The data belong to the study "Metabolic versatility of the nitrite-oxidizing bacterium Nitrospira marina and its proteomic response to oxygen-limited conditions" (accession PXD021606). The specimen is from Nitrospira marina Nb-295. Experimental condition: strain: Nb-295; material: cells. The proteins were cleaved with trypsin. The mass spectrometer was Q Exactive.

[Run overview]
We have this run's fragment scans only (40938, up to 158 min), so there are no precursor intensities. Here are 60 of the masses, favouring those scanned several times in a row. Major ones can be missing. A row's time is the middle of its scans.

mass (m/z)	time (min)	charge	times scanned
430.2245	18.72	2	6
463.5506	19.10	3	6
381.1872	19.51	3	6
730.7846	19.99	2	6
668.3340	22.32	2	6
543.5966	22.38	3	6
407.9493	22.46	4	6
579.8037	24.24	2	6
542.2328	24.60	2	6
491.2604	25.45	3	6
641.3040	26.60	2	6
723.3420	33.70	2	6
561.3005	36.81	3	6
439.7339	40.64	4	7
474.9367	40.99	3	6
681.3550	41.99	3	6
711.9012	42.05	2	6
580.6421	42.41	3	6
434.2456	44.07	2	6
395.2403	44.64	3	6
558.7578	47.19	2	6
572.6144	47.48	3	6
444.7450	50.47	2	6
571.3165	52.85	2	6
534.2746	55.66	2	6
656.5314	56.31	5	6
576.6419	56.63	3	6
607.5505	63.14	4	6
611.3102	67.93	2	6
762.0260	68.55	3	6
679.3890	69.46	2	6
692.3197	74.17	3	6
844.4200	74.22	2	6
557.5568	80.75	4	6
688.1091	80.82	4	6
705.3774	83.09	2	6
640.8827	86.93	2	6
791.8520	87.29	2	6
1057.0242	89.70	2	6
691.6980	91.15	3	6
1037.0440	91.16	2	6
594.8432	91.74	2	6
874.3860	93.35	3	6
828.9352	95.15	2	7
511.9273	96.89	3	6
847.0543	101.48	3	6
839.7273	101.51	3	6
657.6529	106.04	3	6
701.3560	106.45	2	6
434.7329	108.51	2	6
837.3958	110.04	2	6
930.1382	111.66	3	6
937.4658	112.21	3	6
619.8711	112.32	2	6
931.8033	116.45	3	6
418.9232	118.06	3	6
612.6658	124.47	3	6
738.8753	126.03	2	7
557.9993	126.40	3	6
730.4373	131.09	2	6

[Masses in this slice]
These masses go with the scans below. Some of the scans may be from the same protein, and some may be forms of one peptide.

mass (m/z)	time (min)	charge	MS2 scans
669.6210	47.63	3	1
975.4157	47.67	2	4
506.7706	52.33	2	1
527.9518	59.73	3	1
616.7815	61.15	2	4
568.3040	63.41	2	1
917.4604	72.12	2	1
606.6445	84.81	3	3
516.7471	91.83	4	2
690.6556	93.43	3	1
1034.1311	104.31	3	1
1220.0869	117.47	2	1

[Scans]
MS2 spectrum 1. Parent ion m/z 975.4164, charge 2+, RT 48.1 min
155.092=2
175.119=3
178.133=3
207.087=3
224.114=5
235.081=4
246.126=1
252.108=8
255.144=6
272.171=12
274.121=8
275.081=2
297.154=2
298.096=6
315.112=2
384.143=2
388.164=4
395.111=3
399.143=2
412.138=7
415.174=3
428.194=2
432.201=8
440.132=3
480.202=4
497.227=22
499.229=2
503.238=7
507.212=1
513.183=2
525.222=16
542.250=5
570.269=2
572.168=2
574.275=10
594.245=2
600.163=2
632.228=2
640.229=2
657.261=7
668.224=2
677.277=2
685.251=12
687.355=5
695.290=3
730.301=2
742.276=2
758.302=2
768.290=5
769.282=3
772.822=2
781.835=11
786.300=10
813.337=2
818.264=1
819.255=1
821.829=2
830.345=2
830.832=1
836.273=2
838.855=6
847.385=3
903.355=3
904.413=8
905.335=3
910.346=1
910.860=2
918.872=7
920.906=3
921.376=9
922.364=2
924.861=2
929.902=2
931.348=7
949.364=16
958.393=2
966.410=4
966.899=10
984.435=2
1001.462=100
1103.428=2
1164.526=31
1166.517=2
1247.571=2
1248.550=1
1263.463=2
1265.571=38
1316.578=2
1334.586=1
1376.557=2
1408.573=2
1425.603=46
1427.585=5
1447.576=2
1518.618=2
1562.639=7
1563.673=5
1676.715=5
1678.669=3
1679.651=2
Candidate: IC[+57.0215]NHC[+57.0215]TYPGC[+57.0215]LAAC[+57.0215]PR
ID confidence: very high
Not ruled out: none found
Peak labels: 175.119 (y1), 272.171 (y2), 432.201 (y3), 503.238 (y4), 574.275 (y5), 687.355 (y6), 847.385 (y7), 904.413 (y8), 1001.462 (y9), 1164.526 (y10), 1265.571 (y11), 1425.603 (y12), 781.835 (y13^2), 1676.715 (y14), 838.855 (y14^2), 918.872 (y15^2), 274.121 (b2), 388.164 (b3), 525.222 (b4), 685.251 (b5), 786.300 (b6), 949.364 (b7), 1103.428 (b9), 1263.463 (b10), 1376.557 (b11), 1447.576 (b12), 1518.618 (b13), 1678.669 (b14), 255.144 (y2-NH3), 415.174 (y3-NH3), 984.435 (y9-NH3), 1247.571 (y11-H2O), 1248.550 (y11-NH3), 1408.573 (y12-NH3), 772.822 (y13-H2O^2), 830.345 (y14-NH3^2), 507.212 (b4-H2O), 668.224 (b5-NH3), 768.290 (b6-H2O), 931.348 (b7-H2O), 830.832 (b14-H2O^2), 246.126 (a2), 497.227 (a4), 657.261 (a5), 758.302 (a6), 966.410 (p-H2O^2), 966.899 (p-NH3^2), 224.114 (internal NH-CO), 252.108 (internal NH), 275.081 (internal C[+57.0215]N), 298.096 (internal HC[+57.0215]), 315.112 (internal PGC[+57.0215]), 399.143 (internal HC[+57.0215]T), 412.138 (internal C[+57.0215]NH), 428.194 (internal PGC[+57.0215]L), 499.229 (internal PGC[+57.0215]LA), 513.183 (internal NHC[+57.0215]T), 570.269 (internal PGC[+57.0215]LAA), 572.168 (internal C[+57.0215]NHC[+57.0215])

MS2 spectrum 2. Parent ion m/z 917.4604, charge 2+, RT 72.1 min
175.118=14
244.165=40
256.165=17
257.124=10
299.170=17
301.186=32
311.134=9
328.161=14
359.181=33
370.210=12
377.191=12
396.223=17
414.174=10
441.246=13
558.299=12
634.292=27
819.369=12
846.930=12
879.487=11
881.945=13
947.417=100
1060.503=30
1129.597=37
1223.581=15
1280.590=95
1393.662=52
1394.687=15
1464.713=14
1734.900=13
Candidate: IGQAAIGYIPTDQEW[+15.9949]R
ID confidence: high
Not ruled out: none found
Peak labels: 175.118 (y1), 377.191 (y2), 634.292 (y4), 947.417 (y7), 1060.503 (y8), 1223.581 (y9), 1280.590 (y10), 1393.662 (y11), 1464.713 (y12), 299.170 (b3), 370.210 (b4), 441.246 (b5), 359.181 (y2-H2O), 256.165 (internal AAI), 257.124 (internal GQA), 328.161 (internal GQAA)

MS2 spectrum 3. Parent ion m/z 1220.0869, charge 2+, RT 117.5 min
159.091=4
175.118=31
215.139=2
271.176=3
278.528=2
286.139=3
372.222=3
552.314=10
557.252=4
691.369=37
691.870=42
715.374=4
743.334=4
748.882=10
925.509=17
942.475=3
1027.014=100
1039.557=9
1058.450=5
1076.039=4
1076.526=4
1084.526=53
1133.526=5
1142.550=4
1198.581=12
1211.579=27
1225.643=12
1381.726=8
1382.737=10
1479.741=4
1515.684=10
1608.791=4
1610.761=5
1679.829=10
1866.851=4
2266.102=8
Candidate: VGDDGLWAEDRWNPLYYTIR
ID confidence: very high
Not ruled out: none found
Peak labels: 175.118 (y1), 552.314 (y4), 715.374 (y5), 925.509 (y7), 1039.557 (y8), 1225.643 (y9), 1381.726 (y10), 691.369 (y10^2), 748.882 (y11^2), 1027.014 (y16^2), 1084.526 (y17^2), 557.252 (b6), 743.334 (b7), 271.176 (y2-NH3), 372.222 (y3-NH3), 1479.741 (y11-NH3), 1133.526 (y18-NH3^2), 1211.579 (p-NH3^2), 215.139 (internal TI), 286.139 (internal DGL), 159.091 (W immonium), 691.870 (y10^2 M+1), 1382.737 (y10 M+1)

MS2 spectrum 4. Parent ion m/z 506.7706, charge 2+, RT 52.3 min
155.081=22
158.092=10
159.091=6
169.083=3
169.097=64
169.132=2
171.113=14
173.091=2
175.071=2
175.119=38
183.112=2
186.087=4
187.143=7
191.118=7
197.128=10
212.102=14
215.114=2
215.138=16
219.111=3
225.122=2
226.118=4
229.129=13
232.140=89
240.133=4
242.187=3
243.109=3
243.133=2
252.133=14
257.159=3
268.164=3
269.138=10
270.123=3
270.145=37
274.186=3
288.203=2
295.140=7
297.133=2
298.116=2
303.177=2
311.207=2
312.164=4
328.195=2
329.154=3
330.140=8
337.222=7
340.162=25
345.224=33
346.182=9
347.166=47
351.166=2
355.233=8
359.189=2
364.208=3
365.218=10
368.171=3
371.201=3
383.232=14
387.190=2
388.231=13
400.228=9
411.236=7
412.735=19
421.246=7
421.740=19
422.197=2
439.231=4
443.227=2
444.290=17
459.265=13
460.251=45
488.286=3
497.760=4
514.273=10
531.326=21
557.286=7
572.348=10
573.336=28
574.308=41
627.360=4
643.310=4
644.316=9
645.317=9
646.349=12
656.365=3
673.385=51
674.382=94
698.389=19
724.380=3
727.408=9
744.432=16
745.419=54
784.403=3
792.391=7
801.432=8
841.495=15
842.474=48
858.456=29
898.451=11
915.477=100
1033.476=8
Candidate: PGGQVWNVR
ID confidence: very high
Not ruled out: none found
Peak labels: 175.119 (y1), 274.186 (y2), 388.231 (y3), 574.308 (y4), 673.385 (y5), 801.432 (y6), 858.456 (y7), 915.477 (y8), 155.081 (b2), 212.102 (b3), 340.162 (b4), 439.231 (b5), 158.092 (y1-NH3), 257.159 (y2-NH3), 371.201 (y3-NH3), 557.286 (y4-NH3), 784.403 (y6-NH3), 898.451 (y8-NH3), 422.197 (b5-NH3), 312.164 (a4), 411.236 (a5), 497.760 (p-H2O^2), 243.109 (internal GGQ), 159.091 (W immonium)

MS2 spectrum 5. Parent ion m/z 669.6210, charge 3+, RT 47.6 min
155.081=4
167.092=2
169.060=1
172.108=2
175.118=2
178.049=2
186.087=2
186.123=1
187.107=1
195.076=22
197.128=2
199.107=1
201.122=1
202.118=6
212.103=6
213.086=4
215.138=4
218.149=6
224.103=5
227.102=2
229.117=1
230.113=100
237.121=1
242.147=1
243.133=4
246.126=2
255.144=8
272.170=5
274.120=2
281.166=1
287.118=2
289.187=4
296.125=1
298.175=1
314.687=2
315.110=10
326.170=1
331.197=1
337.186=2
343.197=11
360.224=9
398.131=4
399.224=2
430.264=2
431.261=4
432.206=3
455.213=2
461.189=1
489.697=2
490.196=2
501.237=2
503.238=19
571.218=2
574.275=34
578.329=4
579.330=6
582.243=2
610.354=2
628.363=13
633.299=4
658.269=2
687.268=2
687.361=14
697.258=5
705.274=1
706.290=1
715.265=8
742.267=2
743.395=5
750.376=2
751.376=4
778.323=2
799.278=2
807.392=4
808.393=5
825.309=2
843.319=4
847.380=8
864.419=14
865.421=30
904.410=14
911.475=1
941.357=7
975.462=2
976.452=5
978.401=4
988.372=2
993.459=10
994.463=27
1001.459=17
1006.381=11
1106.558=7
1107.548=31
Against scan 1, this peptide measures about 57.02 Da heavier. Recurring here: that scan's y2, y3, y4, y5, y6, y7, y8 and y9. Moved by the same mass: that scan's b4 to 582.243, b5 to 742.267, b6 to 843.319, b7 to 1006.381.
Candidate: IC[+57.0215]NH[+57.0215]C[+57.0215]TYPGC[+57.0215]LAAC[+57.0215]PR
ID confidence: moderate
Not ruled out: none found
Peak labels: 175.118 (y1), 272.170 (y2), 432.206 (y3), 503.238 (y4), 574.275 (y5), 687.361 (y6), 847.380 (y7), 904.410 (y8), 1001.459 (y9), 501.237 (y9^2), 274.120 (b2), 582.243 (b4), 742.267 (b5), 843.319 (b6), 1006.381 (b7), 255.144 (y2-NH3), 825.309 (b6-H2O), 988.372 (b7-H2O), 246.126 (a2), 315.110 (internal PGC[+57.0215])

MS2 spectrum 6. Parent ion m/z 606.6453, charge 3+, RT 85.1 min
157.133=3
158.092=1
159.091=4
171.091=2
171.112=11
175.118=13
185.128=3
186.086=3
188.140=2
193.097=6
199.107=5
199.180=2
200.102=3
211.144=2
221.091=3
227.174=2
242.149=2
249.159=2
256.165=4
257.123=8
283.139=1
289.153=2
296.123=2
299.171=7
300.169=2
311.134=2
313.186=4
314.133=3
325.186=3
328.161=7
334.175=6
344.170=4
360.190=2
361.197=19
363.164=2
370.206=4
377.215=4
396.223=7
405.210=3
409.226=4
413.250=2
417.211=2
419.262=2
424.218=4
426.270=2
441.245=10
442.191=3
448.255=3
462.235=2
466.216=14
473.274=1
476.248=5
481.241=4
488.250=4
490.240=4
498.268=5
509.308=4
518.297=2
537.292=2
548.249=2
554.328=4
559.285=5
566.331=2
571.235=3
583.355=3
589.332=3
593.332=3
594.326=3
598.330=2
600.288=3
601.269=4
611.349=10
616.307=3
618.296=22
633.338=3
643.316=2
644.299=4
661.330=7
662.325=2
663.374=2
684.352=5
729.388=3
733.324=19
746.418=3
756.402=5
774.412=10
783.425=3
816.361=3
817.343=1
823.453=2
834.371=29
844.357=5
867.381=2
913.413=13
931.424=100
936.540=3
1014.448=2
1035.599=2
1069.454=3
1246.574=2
Compared with scan 2, the neutral mass is about 15.99 Da lighter. The peaks in common include that scan's b3, b4, b5 and y1. Moved by the same mass: scan 2's y2 to 361.197, y4 to 618.296, y7 to 931.424.
Candidate: IGQAAIGYIPTDQEWR
ID confidence: very high
Not ruled out: none found
Peak labels: 175.118 (y1), 361.197 (y2), 490.240 (y3), 618.296 (y4), 733.324 (y5), 834.371 (y6), 931.424 (y7), 466.216 (y7^2), 171.112 (b2), 299.171 (b3), 370.206 (b4), 441.245 (b5), 554.328 (b6), 611.349 (b7), 774.412 (b8), 158.092 (y1-NH3), 344.170 (y2-NH3), 600.288 (y4-H2O), 601.269 (y4-NH3), 816.361 (y6-H2O), 817.343 (y6-NH3), 913.413 (y7-H2O), 1246.574 (y10-H2O), 424.218 (b5-NH3), 594.326 (b7-NH3), 756.402 (b8-H2O), 413.250 (a5), 583.355 (a7), 746.418 (a8), 157.133 (internal AI-CO), 185.128 (internal AI), 186.086 (internal GQ), 193.097 (internal GY-CO), 199.107 (internal PT), 200.102 (internal QA), 211.144 (internal IP), 221.091 (internal GY), 242.149 (internal AIG), 256.165 (internal AAI), 257.123 (internal GQA), 296.123 (internal PTD-H2O), 313.186 (internal AAIG), 314.133 (internal PTD), 328.161 (internal GQAA), 334.175 (internal IGY), 405.210 (internal AIGY), 442.191 (internal PTDQ), 571.235 (internal PTDQE), 159.091 (W immonium)

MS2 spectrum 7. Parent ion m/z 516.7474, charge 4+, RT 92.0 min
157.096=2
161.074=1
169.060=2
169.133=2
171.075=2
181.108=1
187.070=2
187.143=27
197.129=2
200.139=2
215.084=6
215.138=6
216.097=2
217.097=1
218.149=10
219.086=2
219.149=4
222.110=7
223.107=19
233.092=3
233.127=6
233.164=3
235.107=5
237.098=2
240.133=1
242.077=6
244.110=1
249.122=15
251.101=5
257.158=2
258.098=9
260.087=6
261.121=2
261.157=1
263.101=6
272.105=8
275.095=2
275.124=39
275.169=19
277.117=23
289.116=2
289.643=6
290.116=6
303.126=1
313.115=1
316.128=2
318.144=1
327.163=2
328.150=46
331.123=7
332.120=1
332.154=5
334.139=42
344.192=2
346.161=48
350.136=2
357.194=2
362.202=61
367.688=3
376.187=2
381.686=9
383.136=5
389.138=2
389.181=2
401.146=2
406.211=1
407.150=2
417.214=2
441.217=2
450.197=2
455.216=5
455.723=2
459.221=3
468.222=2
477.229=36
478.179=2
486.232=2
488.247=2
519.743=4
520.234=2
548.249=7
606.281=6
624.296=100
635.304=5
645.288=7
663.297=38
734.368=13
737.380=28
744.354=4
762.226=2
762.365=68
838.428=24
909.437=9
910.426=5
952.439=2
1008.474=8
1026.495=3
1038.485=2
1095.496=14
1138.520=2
Candidate: HHAPYGVFEGMTIFDSGAK
ID confidence: very high
Not ruled out: none found
Peak labels: 218.149 (y2), 275.169 (y3), 362.202 (y4), 477.229 (y5), 624.296 (y6), 737.380 (y7), 838.428 (y8), 1026.495 (y10), 275.124 (b2), 346.161 (b3), 222.110 (b4^2), 606.281 (b5), 663.297 (b6), 332.154 (b6^2), 762.365 (b7), 381.686 (b7^2), 909.437 (b8), 455.216 (b8^2), 519.743 (b9^2), 1095.496 (b10), 548.249 (b10^2), 200.139 (y2-H2O), 257.158 (y3-H2O), 344.192 (y4-H2O), 459.221 (y5-H2O), 952.439 (y9-NH3), 1008.474 (y10-H2O), 328.150 (b3-H2O), 645.288 (b6-H2O), 744.354 (b7-H2O), 635.304 (a6), 734.368 (a7), 157.096 (internal GV), 169.060 (internal EG-H2O), 187.070 (internal EG), 187.143 (internal TI-CO), 197.129 (internal TI-H2O), 215.084 (internal MT-H2O), 215.138 (internal TI), 216.097 (internal SGA), 233.092 (internal MT), 233.127 (internal PY-CO), 233.164 (internal IF-CO), 235.107 (internal FD-CO), 242.077 (internal DSG-H2O), 249.122 (internal FE-CO), 260.087 (internal DSG), 261.121 (internal PY), 261.157 (internal IF), 263.101 (internal FD), 272.105 (internal GMT-H2O), 277.117 (internal FE), 290.116 (internal GMT), 316.128 (internal FEG-H2O), 318.144 (internal PYG), 331.123 (internal DSGA), 332.120 (internal FDS-H2O), 334.139 (internal FEG), 350.136 (internal FDS), 376.187 (internal VFE), 389.181 (internal APYG), 417.214 (internal PYGV)

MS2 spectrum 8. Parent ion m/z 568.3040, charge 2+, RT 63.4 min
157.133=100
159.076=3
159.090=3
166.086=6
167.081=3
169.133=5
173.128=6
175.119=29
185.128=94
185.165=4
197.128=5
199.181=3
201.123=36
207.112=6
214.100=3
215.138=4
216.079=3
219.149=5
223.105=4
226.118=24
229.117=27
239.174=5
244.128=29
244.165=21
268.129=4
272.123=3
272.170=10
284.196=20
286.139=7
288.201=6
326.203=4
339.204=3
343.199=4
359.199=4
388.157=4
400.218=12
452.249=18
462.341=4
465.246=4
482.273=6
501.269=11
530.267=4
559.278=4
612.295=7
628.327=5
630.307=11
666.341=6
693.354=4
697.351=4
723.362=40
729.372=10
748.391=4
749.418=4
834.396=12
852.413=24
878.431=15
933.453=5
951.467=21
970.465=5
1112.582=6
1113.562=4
Candidate: AIVEGVDKTGF
ID confidence: very high
Not ruled out: none found
Peak labels: 166.086 (y1), 223.105 (y2), 452.249 (y4), 666.341 (y6), 723.362 (y7), 852.413 (y8), 951.467 (y9), 185.128 (b2), 284.196 (b3), 834.396 (y8-H2O), 933.453 (y9-H2O), 157.133 (a2), 159.076 (internal TG), 201.123 (internal VE-CO), 229.117 (internal VE), 244.128 (internal DK), 268.129 (internal VEG-H2O), 272.123 (internal GVD), 286.139 (internal VEG), 400.218 (internal GVDK)

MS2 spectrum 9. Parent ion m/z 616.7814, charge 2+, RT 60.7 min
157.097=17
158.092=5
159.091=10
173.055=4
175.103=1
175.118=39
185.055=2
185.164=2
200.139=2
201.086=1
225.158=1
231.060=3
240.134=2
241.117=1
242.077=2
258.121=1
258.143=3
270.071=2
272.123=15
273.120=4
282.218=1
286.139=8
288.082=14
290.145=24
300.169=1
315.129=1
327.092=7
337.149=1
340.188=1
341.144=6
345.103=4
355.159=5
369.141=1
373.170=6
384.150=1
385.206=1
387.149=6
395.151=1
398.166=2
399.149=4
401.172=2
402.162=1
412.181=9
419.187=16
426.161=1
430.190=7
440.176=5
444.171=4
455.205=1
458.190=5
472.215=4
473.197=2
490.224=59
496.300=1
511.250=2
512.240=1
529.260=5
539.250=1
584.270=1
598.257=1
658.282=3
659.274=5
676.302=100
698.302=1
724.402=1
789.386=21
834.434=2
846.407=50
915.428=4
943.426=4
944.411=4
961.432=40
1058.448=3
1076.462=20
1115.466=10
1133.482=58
Candidate: VGDDGLWAEDR
ID confidence: very high
Not ruled out: none found
Peak labels: 175.118 (y1), 290.145 (y2), 419.187 (y3), 490.224 (y4), 676.302 (y5), 789.386 (y6), 846.407 (y7), 961.432 (y8), 1076.462 (y9), 1133.482 (y10), 157.097 (b2), 272.123 (b3), 387.149 (b4), 444.171 (b5), 1058.448 (b10), 158.092 (y1-NH3), 273.120 (y2-NH3), 401.172 (y3-H2O), 402.162 (y3-NH3), 472.215 (y4-H2O), 473.197 (y4-NH3), 659.274 (y5-NH3), 944.411 (y8-NH3), 1115.466 (y10-H2O), 369.141 (b4-H2O), 426.161 (b5-H2O), 173.055 (internal GD), 201.086 (internal AE), 231.060 (internal DD), 258.121 (internal WA), 286.139 (internal DGL), 288.082 (internal GDD), 300.169 (internal LW), 345.103 (internal GDDG), 159.091 (W immonium)

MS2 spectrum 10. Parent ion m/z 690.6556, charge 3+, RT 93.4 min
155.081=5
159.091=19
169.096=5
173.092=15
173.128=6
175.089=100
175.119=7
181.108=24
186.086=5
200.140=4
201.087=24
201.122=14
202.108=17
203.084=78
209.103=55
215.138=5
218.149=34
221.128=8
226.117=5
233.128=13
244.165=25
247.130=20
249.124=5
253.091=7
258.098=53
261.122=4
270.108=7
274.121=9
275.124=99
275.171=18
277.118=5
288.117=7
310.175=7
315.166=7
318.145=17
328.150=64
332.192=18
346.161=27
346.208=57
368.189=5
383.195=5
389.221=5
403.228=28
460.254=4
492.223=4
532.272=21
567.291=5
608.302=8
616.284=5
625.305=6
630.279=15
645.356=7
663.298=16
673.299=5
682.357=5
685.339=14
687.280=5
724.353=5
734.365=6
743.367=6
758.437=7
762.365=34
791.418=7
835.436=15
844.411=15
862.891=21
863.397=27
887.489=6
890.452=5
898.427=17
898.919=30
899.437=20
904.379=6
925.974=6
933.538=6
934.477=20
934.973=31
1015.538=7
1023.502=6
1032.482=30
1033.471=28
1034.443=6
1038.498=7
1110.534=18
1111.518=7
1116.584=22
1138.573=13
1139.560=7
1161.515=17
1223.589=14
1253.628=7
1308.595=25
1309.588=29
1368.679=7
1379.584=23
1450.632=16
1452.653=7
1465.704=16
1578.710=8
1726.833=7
Candidate: HHAPYGVFEGMTIFDAGAK with a sodium ion in place of a proton (+21.982 Da); the site is not settled
ID confidence: high
Not ruled out: none found
Peak labels: 218.149 (y2), 275.171 (y3), 346.208 (y4), 630.279 (y6), 743.367 (y7), 844.411 (y8), 1032.482 (y10), 1161.515 (y11), 1308.595 (y12), 898.427 (y17^2), 275.124 (b2), 346.161 (b3), 663.298 (b6), 762.365 (b7), 862.891 (b15^2), 200.140 (y2-H2O), 201.122 (y2-NH3), 328.150 (b3-H2O), 1309.588 (b12-H2O), 247.130 (a2), 318.145 (internal PYG), 863.397 (b15^2 M+1)

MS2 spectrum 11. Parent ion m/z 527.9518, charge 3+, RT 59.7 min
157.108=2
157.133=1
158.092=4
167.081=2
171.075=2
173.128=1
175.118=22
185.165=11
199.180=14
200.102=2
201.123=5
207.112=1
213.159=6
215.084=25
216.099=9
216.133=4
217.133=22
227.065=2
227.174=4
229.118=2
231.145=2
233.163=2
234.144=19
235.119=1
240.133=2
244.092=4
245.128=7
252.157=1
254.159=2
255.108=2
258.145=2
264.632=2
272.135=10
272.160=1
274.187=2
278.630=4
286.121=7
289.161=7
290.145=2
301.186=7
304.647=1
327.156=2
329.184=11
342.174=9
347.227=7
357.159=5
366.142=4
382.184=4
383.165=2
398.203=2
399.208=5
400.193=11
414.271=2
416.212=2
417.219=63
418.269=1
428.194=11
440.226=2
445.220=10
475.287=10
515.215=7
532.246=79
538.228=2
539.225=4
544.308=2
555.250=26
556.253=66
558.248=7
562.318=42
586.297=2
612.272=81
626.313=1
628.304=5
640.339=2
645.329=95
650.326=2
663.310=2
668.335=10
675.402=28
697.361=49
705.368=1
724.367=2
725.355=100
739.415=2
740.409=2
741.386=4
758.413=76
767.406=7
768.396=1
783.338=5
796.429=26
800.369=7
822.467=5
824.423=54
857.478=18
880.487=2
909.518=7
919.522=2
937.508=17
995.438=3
Candidate: RPE[+57.0215]DGIVLIDQNR
ID confidence: moderate
Not ruled out: RPED[+57.0215]GIVLIDQNR, very low
Positional isomers that this scan does not fully resolve.
Peak labels, assuming the first: 175.118 (y1), 289.161 (y2), 417.219 (y3), 532.246 (y4), 645.329 (y5), 758.413 (y6), 857.478 (y7), 254.159 (b2), 440.226 (b3), 555.250 (b4), 612.272 (b5), 725.355 (b6), 824.423 (b7), 937.508 (b8), 157.108 (y1-H2O), 158.092 (y1-NH3), 272.135 (y2-NH3), 399.208 (y3-H2O), 400.193 (y3-NH3), 515.215 (y4-NH3), 628.304 (y5-NH3), 740.409 (y6-H2O), 741.386 (y6-NH3), 538.228 (b4-NH3), 697.361 (a6), 796.429 (a7), 909.518 (a8), 185.165 (internal IV-CO), 199.180 (internal LI-CO), 201.123 (internal ID-CO), 213.159 (internal IV), 216.099 (internal DQ-CO), 227.174 (internal LI), 229.118 (internal ID), 244.092 (internal DQ)

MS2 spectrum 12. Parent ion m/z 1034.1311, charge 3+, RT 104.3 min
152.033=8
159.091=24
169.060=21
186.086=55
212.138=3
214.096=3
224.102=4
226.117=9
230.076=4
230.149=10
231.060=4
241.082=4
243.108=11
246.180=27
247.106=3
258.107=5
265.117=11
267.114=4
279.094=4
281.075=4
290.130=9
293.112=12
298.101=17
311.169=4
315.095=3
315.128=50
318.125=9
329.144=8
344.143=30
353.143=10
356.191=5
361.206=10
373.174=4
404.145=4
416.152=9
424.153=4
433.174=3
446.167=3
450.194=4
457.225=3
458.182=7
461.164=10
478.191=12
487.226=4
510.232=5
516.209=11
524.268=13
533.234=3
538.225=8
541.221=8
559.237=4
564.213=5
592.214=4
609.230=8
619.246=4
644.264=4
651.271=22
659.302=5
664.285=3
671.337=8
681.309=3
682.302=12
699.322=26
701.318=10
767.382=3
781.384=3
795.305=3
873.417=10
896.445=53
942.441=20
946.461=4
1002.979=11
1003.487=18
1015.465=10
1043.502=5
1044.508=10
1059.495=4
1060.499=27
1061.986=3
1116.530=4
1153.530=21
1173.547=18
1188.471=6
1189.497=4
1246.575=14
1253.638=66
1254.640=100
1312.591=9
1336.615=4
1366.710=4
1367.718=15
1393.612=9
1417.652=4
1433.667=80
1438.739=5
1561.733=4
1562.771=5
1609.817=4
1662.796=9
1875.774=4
Candidate: GQEYMWWN[+0.9840]NVETKPYGGYPQFYDVK
ID confidence: low
Not ruled out: GQEYMWWNN[+0.9840]VETKPYGGYPQFYDVK, very low
Positional isomers that this scan does not fully resolve.
Peak labels, assuming the first: 246.180 (y2), 361.206 (y3), 524.268 (y4), 671.337 (y5), 896.445 (y7), 1116.530 (y9), 1173.547 (y10), 1336.615 (y11), 1433.667 (y12), 781.384 (y13^2), 1662.796 (y14), 1002.979 (y17^2), 1060.499 (y18^2), 1153.530 (y19^2), 1246.575 (y20^2), 186.086 (b2), 315.128 (b3), 478.191 (b4), 609.230 (b5), 795.305 (b6), 169.060 (b2-NH3), 298.101 (b3-NH3), 461.164 (b4-NH3), 450.194 (a4), 212.138 (internal TK-H2O), 226.117 (internal PQ), 230.076 (internal N[+0.9840]N), 230.149 (internal TK), 258.107 (internal QE), 265.117 (internal EY-CO), 279.094 (internal YD), 290.130 (internal MW-CO), 293.112 (internal EY), 318.125 (internal MW), 329.144 (internal N[+0.9840]NV), 416.152 (internal WN[+0.9840]N), 424.153 (internal EYM), 458.182 (internal N[+0.9840]NVE), 538.225 (internal PYGGY), 651.271 (internal PQFYD), 159.091 (W immonium), 1003.487 (y17^2 M+1)

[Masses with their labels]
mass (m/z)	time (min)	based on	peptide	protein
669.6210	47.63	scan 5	IC[+57.0215]NH[+57.0215]C[+57.0215]TYPGC[+57.0215]LAAC[+57.0215]PR (uncertain)	nxrB, if the peptide is right
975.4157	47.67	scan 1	IC[+57.0215]NHC[+57.0215]TYPGC[+57.0215]LAAC[+57.0215]PR	nxrB
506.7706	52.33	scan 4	PGGQVWNVR	nxrB
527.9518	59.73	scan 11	RPE[+57.0215]DGIVLIDQNR (uncertain)	nxrB, if the peptide is right
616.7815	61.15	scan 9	VGDDGLWAEDR	a variant or close relative of nxrB
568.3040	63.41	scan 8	AIVEGVDKTGF	nxrB
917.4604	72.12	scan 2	IGQAAIGYIPTDQEW[+15.9949]R	nxrB
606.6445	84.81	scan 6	IGQAAIGYIPTDQEWR	nxrB
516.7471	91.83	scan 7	HHAPYGVFEGMTIFDSGAK	a variant or close relative of nxrB
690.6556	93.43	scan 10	HHAPYGVFEGMTIFDAGAK plus a sodium ion in place of a proton (+21.982 Da), site not determined	nxrB
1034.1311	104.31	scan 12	GQEYMWWN[+0.9840]NVETKPYGGYPQFYDVK (site uncertain)	nxrB
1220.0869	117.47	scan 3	VGDDGLWAEDRWNPLYYTIR	a variant or close relative of nxrB

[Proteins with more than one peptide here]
- Scans 1, 2, 3, 4, 6, 7, 8, 9, 10 and 12: 9 peptides of Nitrite oxidoreductase beta subunit (nxrB, U6BKS5, Nitrospira marina) or of its close relatives. Scans 5 and 11 may belong here too.